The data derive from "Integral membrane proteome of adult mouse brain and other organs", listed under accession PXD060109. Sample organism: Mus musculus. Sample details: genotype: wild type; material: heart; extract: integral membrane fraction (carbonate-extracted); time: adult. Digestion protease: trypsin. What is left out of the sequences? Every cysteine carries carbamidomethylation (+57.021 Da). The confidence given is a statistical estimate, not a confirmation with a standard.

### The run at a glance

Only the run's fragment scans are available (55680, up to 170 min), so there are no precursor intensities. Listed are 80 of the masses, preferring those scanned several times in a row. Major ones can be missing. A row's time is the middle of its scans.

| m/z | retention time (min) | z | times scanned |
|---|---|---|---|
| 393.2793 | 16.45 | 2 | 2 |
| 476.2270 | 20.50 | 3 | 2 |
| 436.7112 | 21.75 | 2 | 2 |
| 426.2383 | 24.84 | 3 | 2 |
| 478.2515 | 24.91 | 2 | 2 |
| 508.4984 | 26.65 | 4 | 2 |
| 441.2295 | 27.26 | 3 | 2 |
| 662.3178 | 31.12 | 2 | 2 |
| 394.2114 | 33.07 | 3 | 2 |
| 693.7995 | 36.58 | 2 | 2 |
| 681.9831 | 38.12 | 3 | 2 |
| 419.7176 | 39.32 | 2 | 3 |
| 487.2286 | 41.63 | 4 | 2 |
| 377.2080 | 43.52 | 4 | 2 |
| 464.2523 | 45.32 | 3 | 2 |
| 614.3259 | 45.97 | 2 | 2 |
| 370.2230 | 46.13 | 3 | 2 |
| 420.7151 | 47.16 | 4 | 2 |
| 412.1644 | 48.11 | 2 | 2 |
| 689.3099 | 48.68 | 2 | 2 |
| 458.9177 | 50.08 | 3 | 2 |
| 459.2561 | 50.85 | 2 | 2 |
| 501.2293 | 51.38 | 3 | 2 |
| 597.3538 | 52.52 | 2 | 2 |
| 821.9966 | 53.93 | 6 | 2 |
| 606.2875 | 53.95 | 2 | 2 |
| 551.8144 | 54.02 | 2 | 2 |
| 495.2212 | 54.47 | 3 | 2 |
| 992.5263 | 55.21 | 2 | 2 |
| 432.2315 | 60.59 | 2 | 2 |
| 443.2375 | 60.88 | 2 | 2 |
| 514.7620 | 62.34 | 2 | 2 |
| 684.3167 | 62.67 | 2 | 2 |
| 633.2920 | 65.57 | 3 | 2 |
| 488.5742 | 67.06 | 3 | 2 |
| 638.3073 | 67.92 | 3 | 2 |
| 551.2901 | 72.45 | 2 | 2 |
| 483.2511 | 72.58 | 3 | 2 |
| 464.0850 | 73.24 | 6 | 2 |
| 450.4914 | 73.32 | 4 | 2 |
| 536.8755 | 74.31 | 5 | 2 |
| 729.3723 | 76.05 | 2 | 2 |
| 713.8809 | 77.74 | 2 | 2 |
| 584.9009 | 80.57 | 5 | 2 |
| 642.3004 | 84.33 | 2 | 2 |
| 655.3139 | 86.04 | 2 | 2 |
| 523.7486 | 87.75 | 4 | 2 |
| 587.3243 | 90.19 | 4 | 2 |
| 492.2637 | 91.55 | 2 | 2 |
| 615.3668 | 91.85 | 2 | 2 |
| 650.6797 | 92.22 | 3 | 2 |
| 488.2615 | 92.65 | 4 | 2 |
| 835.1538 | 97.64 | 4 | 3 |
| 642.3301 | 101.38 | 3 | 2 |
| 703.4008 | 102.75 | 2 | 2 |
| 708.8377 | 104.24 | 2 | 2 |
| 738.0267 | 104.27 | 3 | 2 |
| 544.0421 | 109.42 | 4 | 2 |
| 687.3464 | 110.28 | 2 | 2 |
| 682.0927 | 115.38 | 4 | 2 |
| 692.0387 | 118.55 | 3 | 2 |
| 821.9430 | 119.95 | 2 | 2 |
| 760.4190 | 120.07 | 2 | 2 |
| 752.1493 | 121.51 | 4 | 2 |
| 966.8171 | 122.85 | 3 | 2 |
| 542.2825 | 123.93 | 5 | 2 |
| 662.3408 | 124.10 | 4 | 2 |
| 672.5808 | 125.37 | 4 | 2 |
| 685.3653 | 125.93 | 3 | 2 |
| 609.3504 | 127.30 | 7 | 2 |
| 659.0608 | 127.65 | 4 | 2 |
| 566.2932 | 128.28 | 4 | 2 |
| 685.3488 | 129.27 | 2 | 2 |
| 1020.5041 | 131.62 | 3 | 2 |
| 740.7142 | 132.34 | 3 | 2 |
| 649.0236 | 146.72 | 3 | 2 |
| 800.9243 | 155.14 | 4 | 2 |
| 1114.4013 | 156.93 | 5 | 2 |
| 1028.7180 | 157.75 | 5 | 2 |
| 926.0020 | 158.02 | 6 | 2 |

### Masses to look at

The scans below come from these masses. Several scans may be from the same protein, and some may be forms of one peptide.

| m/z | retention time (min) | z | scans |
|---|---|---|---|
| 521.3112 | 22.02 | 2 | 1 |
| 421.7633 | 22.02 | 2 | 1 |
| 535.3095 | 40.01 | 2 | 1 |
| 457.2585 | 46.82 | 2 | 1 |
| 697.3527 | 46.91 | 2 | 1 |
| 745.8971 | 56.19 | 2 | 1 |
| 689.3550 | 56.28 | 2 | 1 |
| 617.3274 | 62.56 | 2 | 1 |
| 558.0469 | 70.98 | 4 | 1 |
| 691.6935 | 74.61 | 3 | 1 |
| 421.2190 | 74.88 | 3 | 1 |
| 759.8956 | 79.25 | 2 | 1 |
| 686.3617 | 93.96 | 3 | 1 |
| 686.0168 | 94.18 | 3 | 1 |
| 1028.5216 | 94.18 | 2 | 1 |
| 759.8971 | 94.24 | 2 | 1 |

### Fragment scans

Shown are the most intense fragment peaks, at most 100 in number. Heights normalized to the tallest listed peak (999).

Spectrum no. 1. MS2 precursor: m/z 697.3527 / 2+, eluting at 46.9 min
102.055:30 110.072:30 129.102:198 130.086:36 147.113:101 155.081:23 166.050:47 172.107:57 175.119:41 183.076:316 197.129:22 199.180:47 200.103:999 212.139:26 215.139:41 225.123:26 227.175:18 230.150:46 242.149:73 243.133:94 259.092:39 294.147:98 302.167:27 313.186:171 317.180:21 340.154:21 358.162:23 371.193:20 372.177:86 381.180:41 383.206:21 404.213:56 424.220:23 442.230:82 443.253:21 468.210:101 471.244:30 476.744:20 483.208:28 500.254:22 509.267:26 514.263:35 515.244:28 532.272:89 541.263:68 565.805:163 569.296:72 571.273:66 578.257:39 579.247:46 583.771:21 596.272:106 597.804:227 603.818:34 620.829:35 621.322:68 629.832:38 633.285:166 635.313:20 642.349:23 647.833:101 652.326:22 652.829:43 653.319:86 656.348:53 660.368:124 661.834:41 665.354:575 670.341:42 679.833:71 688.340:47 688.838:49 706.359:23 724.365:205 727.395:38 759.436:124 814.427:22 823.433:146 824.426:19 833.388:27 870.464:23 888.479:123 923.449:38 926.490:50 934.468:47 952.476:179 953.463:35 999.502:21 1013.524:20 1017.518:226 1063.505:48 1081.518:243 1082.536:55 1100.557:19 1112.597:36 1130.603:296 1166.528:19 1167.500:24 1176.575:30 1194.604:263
Rank 1: AQLEEVKQSSM(ox)K
Confidence: 99%
From: ATP synthase peripheral stalk subunit b, mitochondrial (Atp5pb, Q9CQQ7)
Marked peaks:
m/z 200.10: b2
m/z 665.35: p-64^2
m/z 183.08: b2-17
m/z 1130.60: y10-64
m/z 1194.60: y10
m/z 1081.52: y9
m/z 597.80: y10^2
m/z 1017.52: y9-64
m/z 724.37: y6
m/z 129.10: y1-18
m/z 952.48: y8
m/z 313.19: b3
m/z 565.81: y10-64^2
m/z 823.43: y7
m/z 660.37: y6-64
m/z 759.44: y7-64
m/z 888.48: y8-64
m/z 596.27: y5
m/z 147.11: y1
m/z 468.21: y4
m/z 294.15: y2
m/z 243.13: int. LE
m/z 532.27: y5-64
m/z 372.18: int. LEE
m/z 653.32: b6-17
m/z 442.23: b4
m/z 242.15: int. QL
m/z 541.26: y9^2
m/z 571.27: b5
m/z 172.11: a2
m/z 404.21: y4-64
m/z 926.49: b8
m/z 688.84: p-17^2
m/z 1063.51: y9-18
m/z 934.47: y8-18
m/z 230.15: y2-64
m/z 579.25: y5-17
m/z 652.83: y11-18^2
m/z 670.34: b6
m/z 661.83: y11^2
m/z 381.18: y3
m/z 215.14: int. LE-28
m/z 578.26: y5-18
m/z 259.09: int. EE
m/z 629.83: y11-64^2
m/z 130.09: y1-17
m/z 471.24: int. LEEV
m/z 102.06: imm(E)
m/z 509.27: y9-64^2
m/z 225.12: int. LE-18
m/z 642.35: a6
m/z 424.22: b4-18
m/z 358.16: int. EEV
m/z 706.36: y6-18
m/z 652.33: b6-18
m/z 317.18: y3-64
m/z 371.19: int. QLE
m/z 1013.52: b9
m/z 476.74: y8^2
m/z 1100.56: b10

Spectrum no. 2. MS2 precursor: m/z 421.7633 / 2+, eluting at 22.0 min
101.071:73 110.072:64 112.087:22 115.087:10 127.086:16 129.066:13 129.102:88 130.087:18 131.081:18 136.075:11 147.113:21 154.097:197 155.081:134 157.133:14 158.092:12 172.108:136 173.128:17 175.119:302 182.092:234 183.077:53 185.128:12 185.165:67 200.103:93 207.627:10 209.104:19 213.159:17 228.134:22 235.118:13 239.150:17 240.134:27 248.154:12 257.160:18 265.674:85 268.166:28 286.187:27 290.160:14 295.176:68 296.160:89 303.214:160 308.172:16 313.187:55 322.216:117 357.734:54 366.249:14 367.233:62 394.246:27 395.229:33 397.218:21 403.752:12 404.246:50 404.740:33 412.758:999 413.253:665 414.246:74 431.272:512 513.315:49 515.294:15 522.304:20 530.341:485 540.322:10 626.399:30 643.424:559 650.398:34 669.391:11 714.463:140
Rank 1: QALVQKR
Confidence: 99%
From: ATP synthase peripheral stalk subunit b, mitochondrial (Atp5pb, Q9CQQ7)
Marked peaks:
m/z 412.76: p-18^2
m/z 413.25: p-17^2
m/z 643.42: y5
m/z 431.27: y3
m/z 530.34: y4
m/z 175.12: y1
m/z 182.09: b2-18
m/z 303.21: y2
m/z 714.46: y6
m/z 172.11: a2
m/z 322.22: y5^2
m/z 200.10: b2
m/z 296.16: b3-17
m/z 265.67: y4^2
m/z 414.25: y3-17
m/z 101.07: a1
m/z 295.18: b3-18
m/z 185.17: int. LV-28
m/z 313.19: b3
m/z 357.73: y6^2
m/z 183.08: b2-17
m/z 513.32: y4-17
m/z 650.40: b6-18
m/z 395.23: b4-17
m/z 626.40: y5-17
m/z 286.19: y2-17
m/z 394.25: b4-18
m/z 112.09: imm(R-17)
m/z 228.13: int. VQ
m/z 522.30: b5-18
m/z 257.16: y4-17^2
m/z 213.16: int. LV
m/z 157.13: int. AL-28
m/z 158.09: y1-17
m/z 185.13: int. AL

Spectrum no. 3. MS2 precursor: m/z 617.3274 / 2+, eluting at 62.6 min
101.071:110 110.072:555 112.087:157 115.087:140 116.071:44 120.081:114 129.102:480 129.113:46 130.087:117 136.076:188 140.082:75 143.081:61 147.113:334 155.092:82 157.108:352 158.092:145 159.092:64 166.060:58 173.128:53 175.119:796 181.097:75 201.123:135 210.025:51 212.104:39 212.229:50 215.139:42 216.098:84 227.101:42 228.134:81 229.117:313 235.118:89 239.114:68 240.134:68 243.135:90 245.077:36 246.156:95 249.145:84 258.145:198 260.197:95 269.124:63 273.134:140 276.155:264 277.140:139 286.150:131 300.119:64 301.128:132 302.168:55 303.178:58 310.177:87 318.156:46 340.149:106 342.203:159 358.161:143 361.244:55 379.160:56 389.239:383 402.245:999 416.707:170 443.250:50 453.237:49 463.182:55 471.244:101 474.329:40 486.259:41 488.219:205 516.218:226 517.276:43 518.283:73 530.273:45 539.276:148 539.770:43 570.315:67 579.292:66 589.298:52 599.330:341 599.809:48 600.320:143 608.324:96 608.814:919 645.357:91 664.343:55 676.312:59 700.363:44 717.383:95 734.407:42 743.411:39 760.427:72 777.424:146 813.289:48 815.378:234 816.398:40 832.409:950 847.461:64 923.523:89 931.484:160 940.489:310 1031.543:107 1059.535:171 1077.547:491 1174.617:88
Rank 1: RHYLFDVQR
Confidence: 99%
From: ATP synthase peripheral stalk subunit b, mitochondrial (Atp5pb, Q9CQQ7)
Marked peaks:
m/z 402.25: y3
m/z 832.41: b6
m/z 608.81: p-17^2
m/z 175.12: y1
m/z 110.07: imm(H)
m/z 1077.55: y8
m/z 157.11: y1-18
m/z 940.49: y7
m/z 276.16: b2-18
m/z 815.38: b6-17
m/z 136.08: imm(Y)
m/z 1059.54: b8
m/z 416.71: b6^2
m/z 931.48: b7
m/z 112.09: imm(R-17)
m/z 539.28: y8^2
m/z 777.42: y6
m/z 158.09: y1-17
m/z 273.13: int. HY-28
m/z 277.14: b2-17
m/z 301.13: int. HY
m/z 286.15: y2-17
m/z 120.08: imm(F)
m/z 101.07: imm(Q)
m/z 1031.54: a8
m/z 608.32: p-18^2
m/z 717.38: b5
m/z 228.13: int. VQ
m/z 570.32: b4
m/z 303.18: y2
m/z 664.34: y5
m/z 129.11: a1
m/z 530.27: b8^2
m/z 700.36: b5-17
m/z 517.28: y4

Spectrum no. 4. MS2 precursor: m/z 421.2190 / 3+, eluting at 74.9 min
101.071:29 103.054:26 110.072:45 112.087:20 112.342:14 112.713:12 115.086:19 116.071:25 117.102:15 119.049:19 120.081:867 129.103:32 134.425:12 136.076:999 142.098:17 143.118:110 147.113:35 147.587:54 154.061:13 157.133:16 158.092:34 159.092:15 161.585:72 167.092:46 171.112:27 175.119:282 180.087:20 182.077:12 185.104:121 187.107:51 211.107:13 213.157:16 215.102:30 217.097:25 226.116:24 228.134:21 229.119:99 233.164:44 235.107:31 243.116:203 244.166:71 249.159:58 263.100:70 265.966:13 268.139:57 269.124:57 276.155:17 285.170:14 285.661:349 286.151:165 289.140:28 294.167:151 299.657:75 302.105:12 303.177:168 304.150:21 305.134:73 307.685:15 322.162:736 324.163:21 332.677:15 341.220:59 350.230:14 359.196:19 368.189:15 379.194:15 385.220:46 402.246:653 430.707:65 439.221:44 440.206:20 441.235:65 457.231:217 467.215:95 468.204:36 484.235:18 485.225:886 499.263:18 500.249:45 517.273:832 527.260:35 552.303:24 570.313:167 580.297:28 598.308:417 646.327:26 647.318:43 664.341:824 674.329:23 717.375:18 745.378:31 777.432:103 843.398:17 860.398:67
Against scan 3, the neutral mass is about 27.99 Da heavier. Shared peaks include that scan's y1, y2, y3, y4, y5 and y6. Moved by the same mass, divided by the ion's charge: scan 3's b4 to 598.31, b5 to 745.38, b6 to 860.40, b6^2 to 430.71.
Rank 1: (fo)-RHYLFDVQR
Confidence: 90%
From: ATP synthase peripheral stalk subunit b, mitochondrial (Atp5pb, Q9CQQ7)
Marked peaks:
m/z 136.08: imm(Y)
m/z 485.23: b3
m/z 120.08: imm(F)
m/z 517.27: y4
m/z 664.34: y5
m/z 322.16: b2
m/z 402.25: y3
m/z 598.31: b4
m/z 175.12: y1
m/z 457.23: a3
m/z 243.12: b3^2
m/z 303.18: y2
m/z 570.31: a4
m/z 286.15: y2-17
m/z 294.17: a2
m/z 185.10: b1
m/z 777.43: y6
m/z 467.22: b3-18
m/z 299.66: b4^2
m/z 305.13: b2-17
m/z 161.59: b2^2
m/z 263.10: int. FD
m/z 860.40: b6
m/z 430.71: b6^2
m/z 187.11: int. DV-28
m/z 385.22: y3-17
m/z 110.07: imm(H)
m/z 500.25: y4-17
m/z 647.32: y5-17
m/z 158.09: y1-17
m/z 745.38: b5
m/z 235.11: int. FD-28
m/z 215.10: int. DV
m/z 101.07: imm(Q)
m/z 580.30: b4-18
m/z 646.33: y5-18
m/z 304.15: b2-18
m/z 228.13: int. VQ
m/z 324.16: y5-17^2
m/z 112.09: imm(R-17)
m/z 499.26: y4-18
m/z 332.68: y5^2

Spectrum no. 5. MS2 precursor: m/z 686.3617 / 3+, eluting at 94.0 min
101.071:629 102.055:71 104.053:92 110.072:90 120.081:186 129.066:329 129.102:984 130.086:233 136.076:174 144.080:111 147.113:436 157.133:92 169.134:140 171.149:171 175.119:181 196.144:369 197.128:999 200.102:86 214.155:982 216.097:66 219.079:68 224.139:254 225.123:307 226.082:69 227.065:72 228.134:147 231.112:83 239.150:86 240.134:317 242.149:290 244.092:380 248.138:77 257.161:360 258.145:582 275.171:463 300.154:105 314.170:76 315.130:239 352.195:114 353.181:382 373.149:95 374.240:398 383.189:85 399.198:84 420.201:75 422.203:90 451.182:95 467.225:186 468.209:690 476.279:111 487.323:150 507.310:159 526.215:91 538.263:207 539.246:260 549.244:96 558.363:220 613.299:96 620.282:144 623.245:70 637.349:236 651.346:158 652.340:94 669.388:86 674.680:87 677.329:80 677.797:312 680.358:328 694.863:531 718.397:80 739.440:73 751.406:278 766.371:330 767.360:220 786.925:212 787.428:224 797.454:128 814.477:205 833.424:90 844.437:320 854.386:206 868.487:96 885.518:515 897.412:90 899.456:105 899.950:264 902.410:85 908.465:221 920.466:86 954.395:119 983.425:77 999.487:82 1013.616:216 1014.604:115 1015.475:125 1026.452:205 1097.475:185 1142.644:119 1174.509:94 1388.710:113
Rank 1: QIQDAIDMEKAQQALVQK
Confidence: 99%
From: ATP synthase peripheral stalk subunit b, mitochondrial (Atp5pb, Q9CQQ7)
Marked peaks:
m/z 129.10: y1-18
m/z 214.16: a2
m/z 468.21: b4-17
m/z 101.07: a1
m/z 258.15: y2-17
m/z 694.86: y12^2
m/z 885.52: y8
m/z 275.17: y2
m/z 147.11: y1
m/z 374.24: y3
m/z 353.18: b3-17
m/z 244.09: int. QD
m/z 257.16: y2-18
m/z 766.37: b7-18
m/z 680.36: p-18^3
m/z 844.44: y15^2
m/z 225.12: b2-17
m/z 242.15: b2
m/z 751.41: y13^2
m/z 899.95: y16-17^2
m/z 539.25: b5-17
m/z 224.14: b2-18
m/z 315.13: int. QDA
m/z 637.35: y11^2
m/z 130.09: y1-17
m/z 787.43: y14^2 M+1
m/z 908.47: y16^2
m/z 767.36: b7-17
m/z 558.36: y5
m/z 1013.62: y9
m/z 786.93: y14^2
m/z 538.26: b5-18
m/z 1026.45: b9-18
m/z 814.48: y7
m/z 467.23: b4-18
m/z 507.31: y9^2
m/z 651.35: b6-18
m/z 487.32: y4
m/z 228.13: int. VQ
m/z 797.45: y7-17
m/z 1142.64: y10
m/z 352.20: b3-18
m/z 1388.71: y12
m/z 300.15: int. DAI
m/z 899.46: y16-18^2
m/z 613.30: b11-18^2
m/z 868.49: y8-17
m/z 104.05: imm(M)
m/z 897.41: b8-18
m/z 200.10: int. AQ
m/z 669.39: y6-17
m/z 399.20: int. AQQA
m/z 677.33: b12-18^2
m/z 102.06: imm(E)
m/z 216.10: int. QD-28

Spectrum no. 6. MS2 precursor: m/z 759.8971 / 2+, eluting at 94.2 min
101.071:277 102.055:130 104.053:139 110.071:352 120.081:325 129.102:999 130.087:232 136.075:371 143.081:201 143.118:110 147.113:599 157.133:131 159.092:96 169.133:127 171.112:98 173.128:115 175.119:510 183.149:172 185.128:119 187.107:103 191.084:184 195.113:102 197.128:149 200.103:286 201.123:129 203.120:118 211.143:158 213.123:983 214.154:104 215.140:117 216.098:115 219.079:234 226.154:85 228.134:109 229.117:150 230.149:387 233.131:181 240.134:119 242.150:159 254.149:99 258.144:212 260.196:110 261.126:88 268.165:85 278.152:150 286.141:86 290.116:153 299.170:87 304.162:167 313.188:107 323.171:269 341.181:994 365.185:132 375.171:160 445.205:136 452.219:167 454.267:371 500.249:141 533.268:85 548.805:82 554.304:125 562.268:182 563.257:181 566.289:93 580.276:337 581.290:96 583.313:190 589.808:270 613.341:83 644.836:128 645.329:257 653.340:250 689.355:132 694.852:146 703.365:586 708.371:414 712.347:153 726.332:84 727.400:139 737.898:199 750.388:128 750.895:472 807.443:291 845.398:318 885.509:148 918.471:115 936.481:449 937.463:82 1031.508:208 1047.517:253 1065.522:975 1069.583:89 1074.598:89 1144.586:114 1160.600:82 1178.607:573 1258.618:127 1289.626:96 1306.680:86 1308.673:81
Rank 1: (fo)-IAQLEEVKQSSMK
Confidence: 90%
From: ATP synthase peripheral stalk subunit b, mitochondrial (Atp5pb, Q9CQQ7)
Marked peaks:
m/z 129.10: y1-18
m/z 341.18: b3
m/z 213.12: b2
m/z 1065.52: y9
m/z 147.11: y1
m/z 1178.61: y10
m/z 750.90: p-18^2
m/z 936.48: y8
m/z 708.37: y6
m/z 454.27: b4
m/z 580.28: y5
m/z 807.44: y7
m/z 200.10: int. AQ
m/z 101.07: imm(Q)
m/z 589.81: y10^2
m/z 323.17: b3-18
m/z 645.33: y11-17^2
m/z 1047.52: y9-18
m/z 219.08: int. SM
m/z 130.09: y1-17
m/z 583.31: b5
m/z 191.08: int. SM-28
m/z 562.27: y5-18
m/z 563.26: y5-17
m/z 452.22: y4
m/z 242.15: int. QL
m/z 712.35: b6
m/z 229.12: int. EV
m/z 278.15: y2
m/z 104.05: imm(M)
m/z 365.19: y3
m/z 689.36: y12^2
m/z 102.06: imm(E)
m/z 201.12: int. EV-28
m/z 644.84: y11-18^2
m/z 185.13: a2
m/z 216.10: int. QS
m/z 918.47: y8-18
m/z 313.19: a3
m/z 214.15: int. QL-28
m/z 195.11: b2-18
m/z 581.29: y10-17^2
m/z 1289.63: y11-17
m/z 566.29: b5-17
m/z 261.13: y2-17
m/z 1306.68: y11
m/z 533.27: y9^2
m/z 1160.60: y10-18

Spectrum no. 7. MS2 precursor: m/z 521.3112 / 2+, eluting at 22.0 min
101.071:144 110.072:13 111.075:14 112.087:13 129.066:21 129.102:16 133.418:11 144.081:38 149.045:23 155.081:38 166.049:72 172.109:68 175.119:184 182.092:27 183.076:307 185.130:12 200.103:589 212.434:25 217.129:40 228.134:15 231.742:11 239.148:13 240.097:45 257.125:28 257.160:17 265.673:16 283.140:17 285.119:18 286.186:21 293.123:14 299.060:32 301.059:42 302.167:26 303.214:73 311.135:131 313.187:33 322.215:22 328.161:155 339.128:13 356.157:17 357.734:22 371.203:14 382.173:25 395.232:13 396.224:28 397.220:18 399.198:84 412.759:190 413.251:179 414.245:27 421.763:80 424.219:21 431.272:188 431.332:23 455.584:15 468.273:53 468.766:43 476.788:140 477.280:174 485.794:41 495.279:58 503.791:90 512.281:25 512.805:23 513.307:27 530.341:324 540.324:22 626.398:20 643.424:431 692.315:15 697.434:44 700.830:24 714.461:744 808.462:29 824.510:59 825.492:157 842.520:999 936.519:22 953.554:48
Relative to scan 2, the neutral mass is about 199.10 Da heavier. Recurring here: scan 2's y2, y3, y4, y4^2, y5, y5^2, y6 and y6^2. Moved by the same mass: that scan's b2 to 399.20 (b4 here), b3 to 512.28 (b5 here).
Rank 1: AQQALVQKR
Confidence: 99%
From: ATP synthase peripheral stalk subunit b, mitochondrial (Atp5pb, Q9CQQ7)
Marked peaks:
m/z 842.52: y7
m/z 714.46: y6
m/z 200.10: b2
m/z 643.42: y5
m/z 530.34: y4
m/z 183.08: b2-17
m/z 431.27: y3
m/z 175.12: y1
m/z 413.25: y7-17^2
m/z 477.28: y8-17^2
m/z 825.49: y7-17
m/z 328.16: b3
m/z 101.07: imm(Q)
m/z 311.14: b3-17
m/z 399.20: b4
m/z 421.76: y7^2
m/z 303.21: y2
m/z 172.11: a2
m/z 953.55: y8-17
m/z 697.43: y6-17
m/z 485.79: y8^2
m/z 313.19: int. QAL
m/z 257.13: int. QQ
m/z 182.09: b2-18
m/z 414.25: y3-17
m/z 512.28: b5
m/z 382.17: b4-17
m/z 322.22: y5^2
m/z 357.73: y6^2
m/z 286.19: y2-17
m/z 626.40: y5-17
m/z 257.16: y4-17^2
m/z 265.67: y4^2
m/z 228.13: int. VQ
m/z 371.20: a4
m/z 112.09: imm(R-17)
m/z 185.13: int. AL

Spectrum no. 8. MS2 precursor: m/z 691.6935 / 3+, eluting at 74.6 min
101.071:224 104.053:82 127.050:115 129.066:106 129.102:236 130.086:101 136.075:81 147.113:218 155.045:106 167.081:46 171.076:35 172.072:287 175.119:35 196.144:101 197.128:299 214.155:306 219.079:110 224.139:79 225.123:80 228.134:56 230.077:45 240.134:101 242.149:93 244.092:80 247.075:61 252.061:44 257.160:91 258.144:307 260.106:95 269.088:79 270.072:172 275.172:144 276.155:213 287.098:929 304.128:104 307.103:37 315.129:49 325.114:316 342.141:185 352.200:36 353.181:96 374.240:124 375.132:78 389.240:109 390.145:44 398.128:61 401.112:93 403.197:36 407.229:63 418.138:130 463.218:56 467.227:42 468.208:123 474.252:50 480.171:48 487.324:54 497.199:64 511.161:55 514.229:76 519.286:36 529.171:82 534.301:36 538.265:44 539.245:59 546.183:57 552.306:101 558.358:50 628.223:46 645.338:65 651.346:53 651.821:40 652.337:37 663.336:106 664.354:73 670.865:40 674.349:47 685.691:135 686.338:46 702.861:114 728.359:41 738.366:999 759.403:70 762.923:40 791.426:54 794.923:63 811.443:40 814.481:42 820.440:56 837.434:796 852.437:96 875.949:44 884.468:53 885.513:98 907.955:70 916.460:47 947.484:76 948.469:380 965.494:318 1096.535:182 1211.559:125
Relative to scan 5, this peptide measures about 16.00 Da heavier. Shared peaks include that scan's b2, y1, y2, y3, y4, y5, y7 and y8. Moved by the same mass, divided by the ion's charge: that scan's y11^2 to 645.34, y12^2 to 702.86, y13^2 to 759.40, y14^2 to 794.92, y15^2 to 852.44.
Rank 1: QIQDAIDM(ox)EKAQQALVQK
Confidence: 99%
From: ATP synthase peripheral stalk subunit b, mitochondrial (Atp5pb, Q9CQQ7)
Marked peaks:
m/z 258.14: y2-17
m/z 214.16: a2
m/z 129.10: y1-18
m/z 101.07: a1
m/z 147.11: y1
m/z 275.17: y2
m/z 685.69: p-18^3
m/z 374.24: y3
m/z 468.21: b4-17
m/z 702.86: y12^2
m/z 130.09: y1-17
m/z 885.51: y8
m/z 852.44: y15^2
m/z 353.18: b3-17
m/z 242.15: b2
m/z 257.16: y2-18
m/z 104.05: imm(M)
m/z 225.12: b2-17
m/z 224.14: b2-18
m/z 907.96: y16-17^2
m/z 759.40: y13^2
m/z 645.34: y11^2
m/z 794.92: y14^2
m/z 539.25: b5-17
m/z 820.44: y15-64^2
m/z 487.32: y4
m/z 884.47: y16-64^2
m/z 651.35: b6-18
m/z 558.36: y5
m/z 315.13: int. QDA
m/z 916.46: y16^2
m/z 538.27: b5-18
m/z 467.23: b4-18
m/z 814.48: y7
m/z 670.87: y12-64^2
m/z 762.92: y14-64^2
m/z 652.34: b6-17
m/z 352.20: b3-18

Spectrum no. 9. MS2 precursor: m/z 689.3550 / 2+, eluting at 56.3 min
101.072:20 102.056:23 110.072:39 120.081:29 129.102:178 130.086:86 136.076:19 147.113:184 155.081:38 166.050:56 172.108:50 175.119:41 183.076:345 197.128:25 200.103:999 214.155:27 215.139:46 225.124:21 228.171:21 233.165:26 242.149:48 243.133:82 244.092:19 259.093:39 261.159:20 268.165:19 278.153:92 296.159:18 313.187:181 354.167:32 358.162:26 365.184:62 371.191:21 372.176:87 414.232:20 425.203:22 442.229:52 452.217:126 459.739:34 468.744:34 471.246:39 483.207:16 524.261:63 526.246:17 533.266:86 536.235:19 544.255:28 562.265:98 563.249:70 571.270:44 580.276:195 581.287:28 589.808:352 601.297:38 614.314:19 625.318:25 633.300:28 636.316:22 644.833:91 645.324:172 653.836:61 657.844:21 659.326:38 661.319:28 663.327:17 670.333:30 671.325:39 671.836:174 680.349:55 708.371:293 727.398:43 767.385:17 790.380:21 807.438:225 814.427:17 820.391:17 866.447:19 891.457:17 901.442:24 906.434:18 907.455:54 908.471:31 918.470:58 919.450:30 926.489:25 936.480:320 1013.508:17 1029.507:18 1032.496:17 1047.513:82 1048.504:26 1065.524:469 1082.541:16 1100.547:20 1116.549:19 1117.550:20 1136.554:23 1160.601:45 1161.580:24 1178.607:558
Against scan 1, this peptide measures about 16.00 Da lighter. Shared peaks include scan 1's b2, b3, b4, b5, b8, b10 and y1. Moved by the same mass: scan 1's y2 to 278.15, y3 to 365.18, y4 to 452.22, y5 to 580.28, y6 to 708.37.
Rank 1: AQLEEVKQSSMK
Confidence: 99%
From: ATP synthase peripheral stalk subunit b, mitochondrial (Atp5pb, Q9CQQ7)
Marked peaks:
m/z 200.10: b2
m/z 1178.61: y10
m/z 1065.52: y9
m/z 589.81: y10^2
m/z 183.08: b2-17
m/z 936.48: y8
m/z 708.37: y6
m/z 807.44: y7
m/z 580.28: y5
m/z 147.11: y1
m/z 313.19: b3
m/z 129.10: y1-18
m/z 645.32: y11-17^2
m/z 452.22: y4
m/z 562.27: y5-18
m/z 278.15: y2
m/z 644.83: y11-18^2
m/z 372.18: int. LEE
m/z 130.09: y1-17
m/z 533.27: y9^2
m/z 243.13: int. LE
m/z 1047.51: y9-18
m/z 563.25: y5-17
m/z 524.26: y9-18^2
m/z 365.18: y3
m/z 653.84: y11^2
m/z 918.47: y8-18
m/z 680.35: p-18^2
m/z 442.23: b4
m/z 172.11: a2
m/z 242.15: int. QL
m/z 215.14: int. LE-28
m/z 1160.60: y10-18
m/z 571.27: b5
m/z 259.09: int. EE
m/z 471.25: int. LEEV
m/z 459.74: y8-18^2
m/z 468.74: y8^2
m/z 354.17: int. LEE-18
m/z 919.45: y8-17
m/z 214.16: int. QL-28
m/z 358.16: int. EEV
m/z 1048.50: y9-17
m/z 926.49: b8
m/z 1161.58: y10-17
m/z 102.06: imm(E)
m/z 425.20: b4-17
m/z 371.19: int. QLE
m/z 225.12: int. LE-18
m/z 228.17: int. VK
m/z 101.07: imm(Q)
m/z 414.23: a4
m/z 1100.55: b10
m/z 296.16: b3-17
m/z 1082.54: b10-18

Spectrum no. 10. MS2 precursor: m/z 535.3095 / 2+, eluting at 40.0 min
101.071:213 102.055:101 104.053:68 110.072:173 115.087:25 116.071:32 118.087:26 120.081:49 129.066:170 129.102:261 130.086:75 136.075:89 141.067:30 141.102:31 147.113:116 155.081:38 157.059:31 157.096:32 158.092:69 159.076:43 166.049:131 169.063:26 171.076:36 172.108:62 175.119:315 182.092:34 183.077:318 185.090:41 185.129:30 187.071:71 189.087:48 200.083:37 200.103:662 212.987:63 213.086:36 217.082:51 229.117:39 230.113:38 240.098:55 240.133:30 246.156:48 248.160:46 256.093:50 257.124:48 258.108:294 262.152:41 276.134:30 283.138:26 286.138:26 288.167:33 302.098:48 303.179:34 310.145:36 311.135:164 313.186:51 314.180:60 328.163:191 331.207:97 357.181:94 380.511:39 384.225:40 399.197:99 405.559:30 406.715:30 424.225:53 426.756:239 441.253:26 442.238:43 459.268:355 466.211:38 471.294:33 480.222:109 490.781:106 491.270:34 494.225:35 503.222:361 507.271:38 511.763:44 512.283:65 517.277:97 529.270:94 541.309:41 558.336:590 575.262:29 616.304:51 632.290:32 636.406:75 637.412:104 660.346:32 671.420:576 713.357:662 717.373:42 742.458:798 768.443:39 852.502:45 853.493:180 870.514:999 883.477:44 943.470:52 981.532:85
Relative to scan 7, this peptide measures about 28.00 Da heavier. Shared peaks include scan 7's b2, b3, b4, b5 and y1. Shifted by that mass: scan 7's y2 to 331.21, y3 to 459.27, y4 to 558.34, y5 to 671.42, y6 to 742.46.
Rank 1: AQQALVQK(fo)R
Confidence: 90%
From: ATP synthase peripheral stalk subunit b, mitochondrial (Atp5pb, Q9CQQ7)
Marked peaks:
m/z 870.51: y7
m/z 742.46: y6
m/z 200.10: b2
m/z 558.34: y4
m/z 671.42: y5
m/z 459.27: y3
m/z 183.08: b2-17
m/z 175.12: y1
m/z 101.07: imm(Q)
m/z 328.16: b3
m/z 853.49: y7-17
m/z 311.14: b3-17
m/z 399.20: b4
m/z 331.21: y2
m/z 158.09: y1-17
m/z 512.28: b5
m/z 172.11: a2
m/z 314.18: y2-17
m/z 313.19: int. QAL
m/z 257.12: int. QQ
m/z 442.24: y3-17
m/z 541.31: y4-17
m/z 384.23: int. VQK(fo)
m/z 182.09: b2-18
m/z 185.13: int. AL

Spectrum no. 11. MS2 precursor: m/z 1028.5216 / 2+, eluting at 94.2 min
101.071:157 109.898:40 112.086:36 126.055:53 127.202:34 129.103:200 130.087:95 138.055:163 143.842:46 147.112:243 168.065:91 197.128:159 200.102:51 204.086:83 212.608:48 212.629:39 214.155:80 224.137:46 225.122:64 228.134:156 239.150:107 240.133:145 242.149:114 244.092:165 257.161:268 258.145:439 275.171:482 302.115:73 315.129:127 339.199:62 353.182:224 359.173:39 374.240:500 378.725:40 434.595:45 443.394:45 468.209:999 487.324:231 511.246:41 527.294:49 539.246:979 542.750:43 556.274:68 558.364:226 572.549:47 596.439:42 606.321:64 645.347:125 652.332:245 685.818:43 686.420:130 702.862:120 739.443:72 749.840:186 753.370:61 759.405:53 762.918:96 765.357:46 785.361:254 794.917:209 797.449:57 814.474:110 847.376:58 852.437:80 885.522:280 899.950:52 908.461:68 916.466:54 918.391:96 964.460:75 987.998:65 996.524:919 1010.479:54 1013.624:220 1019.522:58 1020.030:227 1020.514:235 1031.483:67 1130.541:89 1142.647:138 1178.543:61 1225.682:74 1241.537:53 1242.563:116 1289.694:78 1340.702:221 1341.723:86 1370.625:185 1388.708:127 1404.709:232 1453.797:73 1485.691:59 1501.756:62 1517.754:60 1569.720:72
Against scan 8, the neutral mass is about 17.03 Da lighter. The peaks in common include scan 8's y7, y8, y11^2, y12^2, y13^2, y14^2, y15^2 and y16^2. Moved by the same mass: that scan's b2 to 225.12.
Rank 1: (pyro)-QIQDAIDM(ox)EKAQQALVQK
Confidence: 99%
From: ATP synthase peripheral stalk subunit b, mitochondrial (Atp5pb, Q9CQQ7)
Marked peaks:
m/z 468.21: b4
m/z 539.25: b5
m/z 996.52: p-64^2
m/z 374.24: y3
m/z 275.17: y2
m/z 258.15: y2-17
m/z 885.52: y8
m/z 257.16: y2-18
m/z 785.36: b14^2
m/z 652.33: b6
m/z 147.11: y1
m/z 1404.71: y12
m/z 487.32: y4
m/z 558.36: y5
m/z 353.18: b3
m/z 1013.62: y9
m/z 794.92: y14^2
m/z 129.10: y1-18
m/z 749.84: b13^2
m/z 1370.63: b12
m/z 244.09: int. QD
m/z 197.13: a2
m/z 101.07: imm(Q)
m/z 228.13: int. VQ
m/z 1142.65: y10
m/z 686.42: y6
m/z 315.13: int. QDA
m/z 645.35: y11^2
m/z 702.86: y12^2
m/z 1242.56: b11
m/z 242.15: int. IQ
m/z 814.47: y7
m/z 762.92: y14-64^2
m/z 130.09: y1-17
m/z 214.16: int. IQ-28
m/z 852.44: y15^2
m/z 1289.69: y11
m/z 1225.68: y11-64
m/z 1453.80: y13-64
m/z 1569.72: b14
m/z 225.12: b2
m/z 1019.52: p-18^2
m/z 797.45: y7-17
m/z 916.47: y16^2
m/z 759.41: y13^2
m/z 200.10: int. AQ
m/z 685.82: b12^2

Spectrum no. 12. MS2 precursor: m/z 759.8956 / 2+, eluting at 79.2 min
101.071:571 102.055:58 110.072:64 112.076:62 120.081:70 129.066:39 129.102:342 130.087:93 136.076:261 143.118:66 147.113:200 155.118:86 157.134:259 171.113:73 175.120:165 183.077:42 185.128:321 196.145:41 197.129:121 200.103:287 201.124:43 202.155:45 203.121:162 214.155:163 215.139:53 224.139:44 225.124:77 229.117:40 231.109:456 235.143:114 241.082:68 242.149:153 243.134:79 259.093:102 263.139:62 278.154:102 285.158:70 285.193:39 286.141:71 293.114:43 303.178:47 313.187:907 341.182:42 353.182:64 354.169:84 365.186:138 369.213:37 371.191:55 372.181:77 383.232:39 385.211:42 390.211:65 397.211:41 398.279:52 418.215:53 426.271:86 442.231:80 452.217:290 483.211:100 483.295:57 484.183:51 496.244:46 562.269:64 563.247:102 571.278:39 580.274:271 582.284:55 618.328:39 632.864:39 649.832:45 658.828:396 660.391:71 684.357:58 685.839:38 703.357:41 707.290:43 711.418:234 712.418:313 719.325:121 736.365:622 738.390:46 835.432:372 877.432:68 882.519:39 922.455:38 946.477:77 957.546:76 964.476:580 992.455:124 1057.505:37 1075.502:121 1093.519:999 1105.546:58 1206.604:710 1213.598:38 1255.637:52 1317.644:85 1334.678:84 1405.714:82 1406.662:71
Same precursor as scan 6, but 15 min earlier. A modification may sit on another residue here, which would move the fragments between the two sites. Shared peaks include that scan's y1, y2, y3, y4 and y5.
Rank 1: IAQLEEVK(fo)QSSMK
Confidence: 90%
From: ATP synthase peripheral stalk subunit b, mitochondrial (Atp5pb, Q9CQQ7)
Marked peaks:
m/z 1093.52: y9
m/z 313.19: b3
m/z 1206.60: y10
m/z 736.37: y6
m/z 964.48: y8
m/z 101.07: imm(Q)
m/z 658.83: y11-18^2
m/z 835.43: y7
m/z 129.10: y1-18
m/z 185.13: b2
m/z 452.22: y4
m/z 200.10: int. AQ
m/z 580.27: y5
m/z 157.13: a2
m/z 147.11: y1
m/z 214.16: int. QL-28
m/z 242.15: int. QL
m/z 365.19: y3
m/z 1075.50: y9-18
m/z 563.25: y5-17
m/z 278.15: y2
m/z 259.09: int. EE
m/z 130.09: y1-17
m/z 426.27: b4
m/z 1317.64: y11-17
m/z 442.23: int. AQLE
m/z 243.13: int. LE
m/z 225.12: int. LE-18
m/z 285.16: int. K(fo)Q
m/z 241.08: int. EE-18
m/z 562.27: y5-18
m/z 353.18: int. QLE-18
m/z 684.36: b6
m/z 102.06: imm(E)
m/z 371.19: int. QLE
m/z 215.14: int. LE-28
m/z 398.28: a4
m/z 201.12: int. EV-28
m/z 385.21: int. EVK(fo)
m/z 703.36: y12^2
m/z 229.12: int. EV
m/z 285.19: a3

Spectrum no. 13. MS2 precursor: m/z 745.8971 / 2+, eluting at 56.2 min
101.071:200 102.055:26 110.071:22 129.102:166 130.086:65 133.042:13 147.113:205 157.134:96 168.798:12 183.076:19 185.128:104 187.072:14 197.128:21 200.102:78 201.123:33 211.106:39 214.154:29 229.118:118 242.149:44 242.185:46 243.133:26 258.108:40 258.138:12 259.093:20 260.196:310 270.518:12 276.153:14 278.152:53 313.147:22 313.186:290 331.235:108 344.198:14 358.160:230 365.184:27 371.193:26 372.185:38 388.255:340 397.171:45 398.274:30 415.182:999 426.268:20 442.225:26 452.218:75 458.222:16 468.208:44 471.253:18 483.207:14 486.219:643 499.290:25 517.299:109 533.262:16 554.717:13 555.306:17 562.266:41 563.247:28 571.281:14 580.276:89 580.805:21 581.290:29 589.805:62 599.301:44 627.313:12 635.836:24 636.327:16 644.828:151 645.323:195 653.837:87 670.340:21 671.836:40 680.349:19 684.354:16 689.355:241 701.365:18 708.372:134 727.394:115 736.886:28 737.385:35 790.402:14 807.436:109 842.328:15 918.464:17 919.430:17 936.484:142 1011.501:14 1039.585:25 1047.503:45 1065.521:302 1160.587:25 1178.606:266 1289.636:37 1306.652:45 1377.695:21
Compared with scan 12, the neutral mass is about 28.00 Da lighter. The peaks in common include scan 12's b3, b4, b6, y1, y2, y3, y4 and y5. Moved by the same mass: that scan's y6 to 708.37, y7 to 807.44, y8 to 936.48, y9 to 1065.52, y10 to 1178.61.
Rank 1: IAQLEEVKQSSMK
Confidence: 99%
From: ATP synthase peripheral stalk subunit b, mitochondrial (Atp5pb, Q9CQQ7)
Marked peaks:
m/z 1065.52: y9
m/z 313.19: b3
m/z 1178.61: y10
m/z 689.36: y12^2
m/z 358.16: int. EEV
m/z 147.11: y1
m/z 101.07: imm(Q)
m/z 645.32: y11-17^2
m/z 129.10: y1-18
m/z 644.83: y11-18^2
m/z 936.48: y8
m/z 708.37: y6
m/z 229.12: int. EV
m/z 807.44: y7
m/z 185.13: b2
m/z 157.13: a2
m/z 580.28: y5
m/z 653.84: y11^2
m/z 200.10: int. AQ
m/z 452.22: y4
m/z 130.09: y1-17
m/z 589.81: y10^2
m/z 278.15: y2
m/z 1306.65: y11
m/z 1047.50: y9-18
m/z 242.15: int. QL
m/z 562.27: y5-18
m/z 211.11: int. EV-18
m/z 1289.64: y11-17
m/z 737.39: p-17^2
m/z 201.12: int. EV-28
m/z 398.27: a4
m/z 581.29: y10-17^2
m/z 214.15: int. QL-28
m/z 736.89: p-18^2
m/z 563.25: y5-17
m/z 365.18: y3
m/z 442.23: int. AQLE
m/z 243.13: int. LE
m/z 102.06: imm(E)
m/z 371.19: int. QLE
m/z 1039.59: b9
m/z 1160.59: y10-18
m/z 1377.70: y12
m/z 580.81: y10-18^2
m/z 259.09: int. EE
m/z 426.27: b4
m/z 680.35: y12-18^2
m/z 555.31: b5
m/z 918.46: y8-18
m/z 684.35: b6
m/z 533.26: y9^2
m/z 790.40: y7-17

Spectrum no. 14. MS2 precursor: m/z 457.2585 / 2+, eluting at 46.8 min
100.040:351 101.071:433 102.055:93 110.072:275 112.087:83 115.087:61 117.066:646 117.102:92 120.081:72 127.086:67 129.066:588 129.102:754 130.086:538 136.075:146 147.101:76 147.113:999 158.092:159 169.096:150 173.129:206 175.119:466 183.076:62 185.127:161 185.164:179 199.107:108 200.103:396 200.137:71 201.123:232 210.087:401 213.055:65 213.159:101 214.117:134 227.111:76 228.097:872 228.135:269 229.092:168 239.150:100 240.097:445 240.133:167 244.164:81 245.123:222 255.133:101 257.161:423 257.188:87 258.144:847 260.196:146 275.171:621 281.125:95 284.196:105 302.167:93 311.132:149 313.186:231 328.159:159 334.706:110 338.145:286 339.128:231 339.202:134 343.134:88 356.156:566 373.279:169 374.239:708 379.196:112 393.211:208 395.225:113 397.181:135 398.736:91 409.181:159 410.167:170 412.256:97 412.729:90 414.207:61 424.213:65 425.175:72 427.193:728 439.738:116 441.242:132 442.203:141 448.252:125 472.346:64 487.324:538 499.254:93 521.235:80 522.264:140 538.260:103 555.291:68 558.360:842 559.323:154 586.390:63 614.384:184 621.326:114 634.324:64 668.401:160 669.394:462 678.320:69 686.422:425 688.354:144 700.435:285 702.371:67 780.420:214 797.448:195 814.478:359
Compared with scan 5, the neutral mass is about 1143.56 Da lighter. Recurring here: scan 5's y1, y2, y3, y4, y5 and y7.
Rank 1: (fo)-AQQALVQK
Confidence: 90%
From: ATP synthase peripheral stalk subunit b, mitochondrial (Atp5pb, Q9CQQ7)
Marked peaks:
m/z 147.11: y1
m/z 228.10: b2
m/z 258.14: y2-17
m/z 558.36: y5
m/z 129.10: y1-18
m/z 427.19: b4
m/z 374.24: y3
m/z 275.17: y2
m/z 356.16: b3
m/z 130.09: y1-17
m/z 487.32: y4
m/z 669.39: y6-17
m/z 101.07: imm(Q)
m/z 686.42: y6
m/z 257.16: y2-18
m/z 210.09: b2-18
m/z 200.10: a2
m/z 814.48: y7
m/z 100.04: b1
m/z 338.15: b3-18
m/z 228.14: int. VQ
m/z 339.13: b3-17
m/z 313.19: int. QAL
m/z 797.45: y7-17
m/z 185.16: int. LV-28
m/z 410.17: b4-17
m/z 185.13: int. AL
m/z 409.18: b4-18
m/z 328.16: a3
m/z 522.26: b5-18
m/z 441.24: int. QQAL
m/z 448.25: p-18^2
m/z 284.20: int. ALV
m/z 213.16: int. LV
m/z 412.26: int. QALV
m/z 244.16: y4^2
m/z 200.14: int. VQ-28

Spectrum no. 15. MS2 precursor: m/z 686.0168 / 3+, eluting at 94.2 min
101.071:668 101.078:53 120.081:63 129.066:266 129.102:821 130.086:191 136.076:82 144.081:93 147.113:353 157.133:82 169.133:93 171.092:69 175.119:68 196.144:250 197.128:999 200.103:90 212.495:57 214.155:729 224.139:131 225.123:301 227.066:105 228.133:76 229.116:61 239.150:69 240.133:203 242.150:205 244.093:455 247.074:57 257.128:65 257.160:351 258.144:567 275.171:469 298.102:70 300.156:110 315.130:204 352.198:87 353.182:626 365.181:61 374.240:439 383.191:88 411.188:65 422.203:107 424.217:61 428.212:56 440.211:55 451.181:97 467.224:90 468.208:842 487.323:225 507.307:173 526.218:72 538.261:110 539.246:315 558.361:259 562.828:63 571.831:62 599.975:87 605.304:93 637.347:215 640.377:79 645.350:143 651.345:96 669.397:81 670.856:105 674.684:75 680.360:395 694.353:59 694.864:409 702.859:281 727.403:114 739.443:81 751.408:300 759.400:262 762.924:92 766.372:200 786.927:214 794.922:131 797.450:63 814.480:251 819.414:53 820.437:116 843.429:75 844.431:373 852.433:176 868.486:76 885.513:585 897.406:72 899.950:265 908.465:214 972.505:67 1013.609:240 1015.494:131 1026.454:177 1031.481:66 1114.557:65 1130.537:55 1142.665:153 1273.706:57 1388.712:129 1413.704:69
The same neutral mass as scan 11, in a different charge state and at about the same time. The peaks in common include scan 11's y7, y8, y9, y11^2, y12^2, y13^2, y14^2 and y15^2.
Rank 1: (pyro)-QIQDAIDM(ox)EKAQQALVQK
Confidence: 99%
From: ATP synthase peripheral stalk subunit b, mitochondrial (Atp5pb, Q9CQQ7)
Marked peaks:
m/z 197.13: a2
m/z 468.21: b4
m/z 129.10: y1-18
m/z 214.16: int. IQ-28
m/z 101.07: imm(Q)
m/z 353.18: b3
m/z 885.51: y8
m/z 258.14: y2-17
m/z 275.17: y2
m/z 244.09: int. QD
m/z 374.24: y3
m/z 147.11: y1
m/z 257.16: y2-18
m/z 539.25: b5
m/z 225.12: b2
m/z 702.86: y12^2
m/z 759.40: y13^2
m/z 558.36: y5
m/z 814.48: y7
m/z 1013.61: y9
m/z 487.32: y4
m/z 242.15: int. IQ
m/z 315.13: int. QDA
m/z 130.09: y1-17
m/z 852.43: y15^2
m/z 507.31: y9^2
m/z 645.35: y11^2
m/z 794.92: y14^2
m/z 820.44: y15-64^2
m/z 727.40: y13-64^2
m/z 300.16: int. DAI
m/z 451.18: b4-17
m/z 762.92: y14-64^2
m/z 200.10: int. AQ
m/z 669.40: y6-17
m/z 228.13: int. VQ
m/z 868.49: y8-17
m/z 843.43: y15-18^2
m/z 562.83: y10-18^2
m/z 797.45: y7-17
m/z 571.83: y10^2
m/z 229.12: int. ID
m/z 694.35: y12-17^2
m/z 428.21: int. IQDA
m/z 440.21: a4

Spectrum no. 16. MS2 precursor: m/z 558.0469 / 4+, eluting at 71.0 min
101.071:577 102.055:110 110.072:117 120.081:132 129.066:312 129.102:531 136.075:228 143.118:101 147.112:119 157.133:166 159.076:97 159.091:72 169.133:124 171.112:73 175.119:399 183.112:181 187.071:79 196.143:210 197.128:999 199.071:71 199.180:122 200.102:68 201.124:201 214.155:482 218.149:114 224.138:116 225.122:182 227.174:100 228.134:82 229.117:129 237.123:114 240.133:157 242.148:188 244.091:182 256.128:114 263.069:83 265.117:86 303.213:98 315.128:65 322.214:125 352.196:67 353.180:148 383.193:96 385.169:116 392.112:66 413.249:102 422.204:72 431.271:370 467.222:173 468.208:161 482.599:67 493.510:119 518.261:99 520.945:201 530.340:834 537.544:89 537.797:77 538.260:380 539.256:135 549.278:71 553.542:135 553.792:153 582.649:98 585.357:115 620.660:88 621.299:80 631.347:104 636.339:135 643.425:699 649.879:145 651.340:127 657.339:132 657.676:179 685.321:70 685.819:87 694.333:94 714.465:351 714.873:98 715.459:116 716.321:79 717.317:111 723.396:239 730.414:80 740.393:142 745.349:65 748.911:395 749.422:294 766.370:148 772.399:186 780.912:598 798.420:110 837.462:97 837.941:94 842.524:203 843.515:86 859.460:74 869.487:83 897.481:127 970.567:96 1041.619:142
Compared with scan 8, this peptide measures about 156.10 Da heavier. Recurring here: scan 8's b2. Shifted by that mass: that scan's y1 to 303.21 (y2 here), y2 to 431.27 (y3 here), y3 to 530.34 (y4 here), y4 to 643.43 (y5 here), y5 to 714.47 (y6 here).
Rank 1: QIQDAIDM(ox)EKAQQALVQKR
Confidence: 99%
From: ATP synthase peripheral stalk subunit b, mitochondrial (Atp5pb, Q9CQQ7)
Marked peaks:
m/z 530.34: y4
m/z 643.43: y5
m/z 780.91: y13^2
m/z 101.07: a1
m/z 214.16: a2
m/z 175.12: y1
m/z 748.91: y13-64^2
m/z 538.26: b5-18
m/z 431.27: y3
m/z 714.47: y6
m/z 723.40: y12^2
m/z 842.52: y7
m/z 520.95: y13^3
m/z 201.12: int. ID-28
m/z 242.15: b2
m/z 772.40: y13-17^2
m/z 225.12: b2-17
m/z 244.09: int. QD
m/z 467.22: b4-18
m/z 468.21: b4-17
m/z 553.79: p-17^4
m/z 353.18: b3-17
m/z 766.37: b7-18
m/z 649.88: y11^2
m/z 1041.62: y9
m/z 539.26: b5-17
m/z 553.54: p-18^4
m/z 229.12: int. ID
m/z 651.34: b6-18
m/z 322.21: y5^2
m/z 224.14: b2-18
m/z 585.36: y10^2
m/z 102.06: imm(E)
m/z 413.25: y7-17^2
m/z 303.21: y2
m/z 714.87: y12-17^2
m/z 159.08: int. DA-28
m/z 837.46: y14^2
m/z 970.57: y8
m/z 694.33: b12^2
m/z 620.66: y16^3
m/z 685.82: b12-17^2
m/z 263.07: int. DM(ox)
m/z 228.13: int. VQ
m/z 621.30: b11-18^2
m/z 187.07: int. DA
m/z 685.32: b12-18^2
m/z 200.10: int. AQ
m/z 352.20: b3-18
m/z 482.60: y12^3
m/z 392.11: int. DM(ox)E
m/z 315.13: int. QDA

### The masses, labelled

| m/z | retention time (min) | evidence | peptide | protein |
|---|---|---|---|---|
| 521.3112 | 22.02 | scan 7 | AQQALVQKR | Atp5pb |
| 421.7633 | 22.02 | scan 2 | QALVQKR | Atp5pb |
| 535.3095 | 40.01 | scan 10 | AQQALVQK(fo)R | Atp5pb |
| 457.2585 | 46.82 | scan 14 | (fo)-AQQALVQK | Atp5pb |
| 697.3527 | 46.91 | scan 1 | AQLEEVKQSSM(ox)K | Atp5pb |
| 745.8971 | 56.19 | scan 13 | IAQLEEVKQSSMK | Atp5pb |
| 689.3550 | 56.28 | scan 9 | AQLEEVKQSSMK | Atp5pb |
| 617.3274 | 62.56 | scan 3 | RHYLFDVQR | Atp5pb |
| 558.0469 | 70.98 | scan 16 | QIQDAIDM(ox)EKAQQALVQKR | Atp5pb |
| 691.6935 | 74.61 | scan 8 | QIQDAIDM(ox)EKAQQALVQK | Atp5pb |
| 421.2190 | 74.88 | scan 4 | (fo)-RHYLFDVQR | Atp5pb |
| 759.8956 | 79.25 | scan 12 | IAQLEEVK(fo)QSSMK | Atp5pb |
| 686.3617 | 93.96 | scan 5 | QIQDAIDMEKAQQALVQK | Atp5pb |
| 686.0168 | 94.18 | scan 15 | (pyro)-QIQDAIDM(ox)EKAQQALVQK | Atp5pb |
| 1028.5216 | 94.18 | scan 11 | (pyro)-QIQDAIDM(ox)EKAQQALVQK | Atp5pb |
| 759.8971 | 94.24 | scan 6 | (fo)-IAQLEEVKQSSMK | Atp5pb |

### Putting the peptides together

- Scans 1, 2, 3, 4, 5, 6, 7, 8, 9, 10, 11, 12, 13, 14, 15 and 16: 8 peptides of ATP synthase peripheral stalk subunit b, mitochondrial (Atp5pb, Q9CQQ7). These scans cover residues 132-171 of its 256 residues.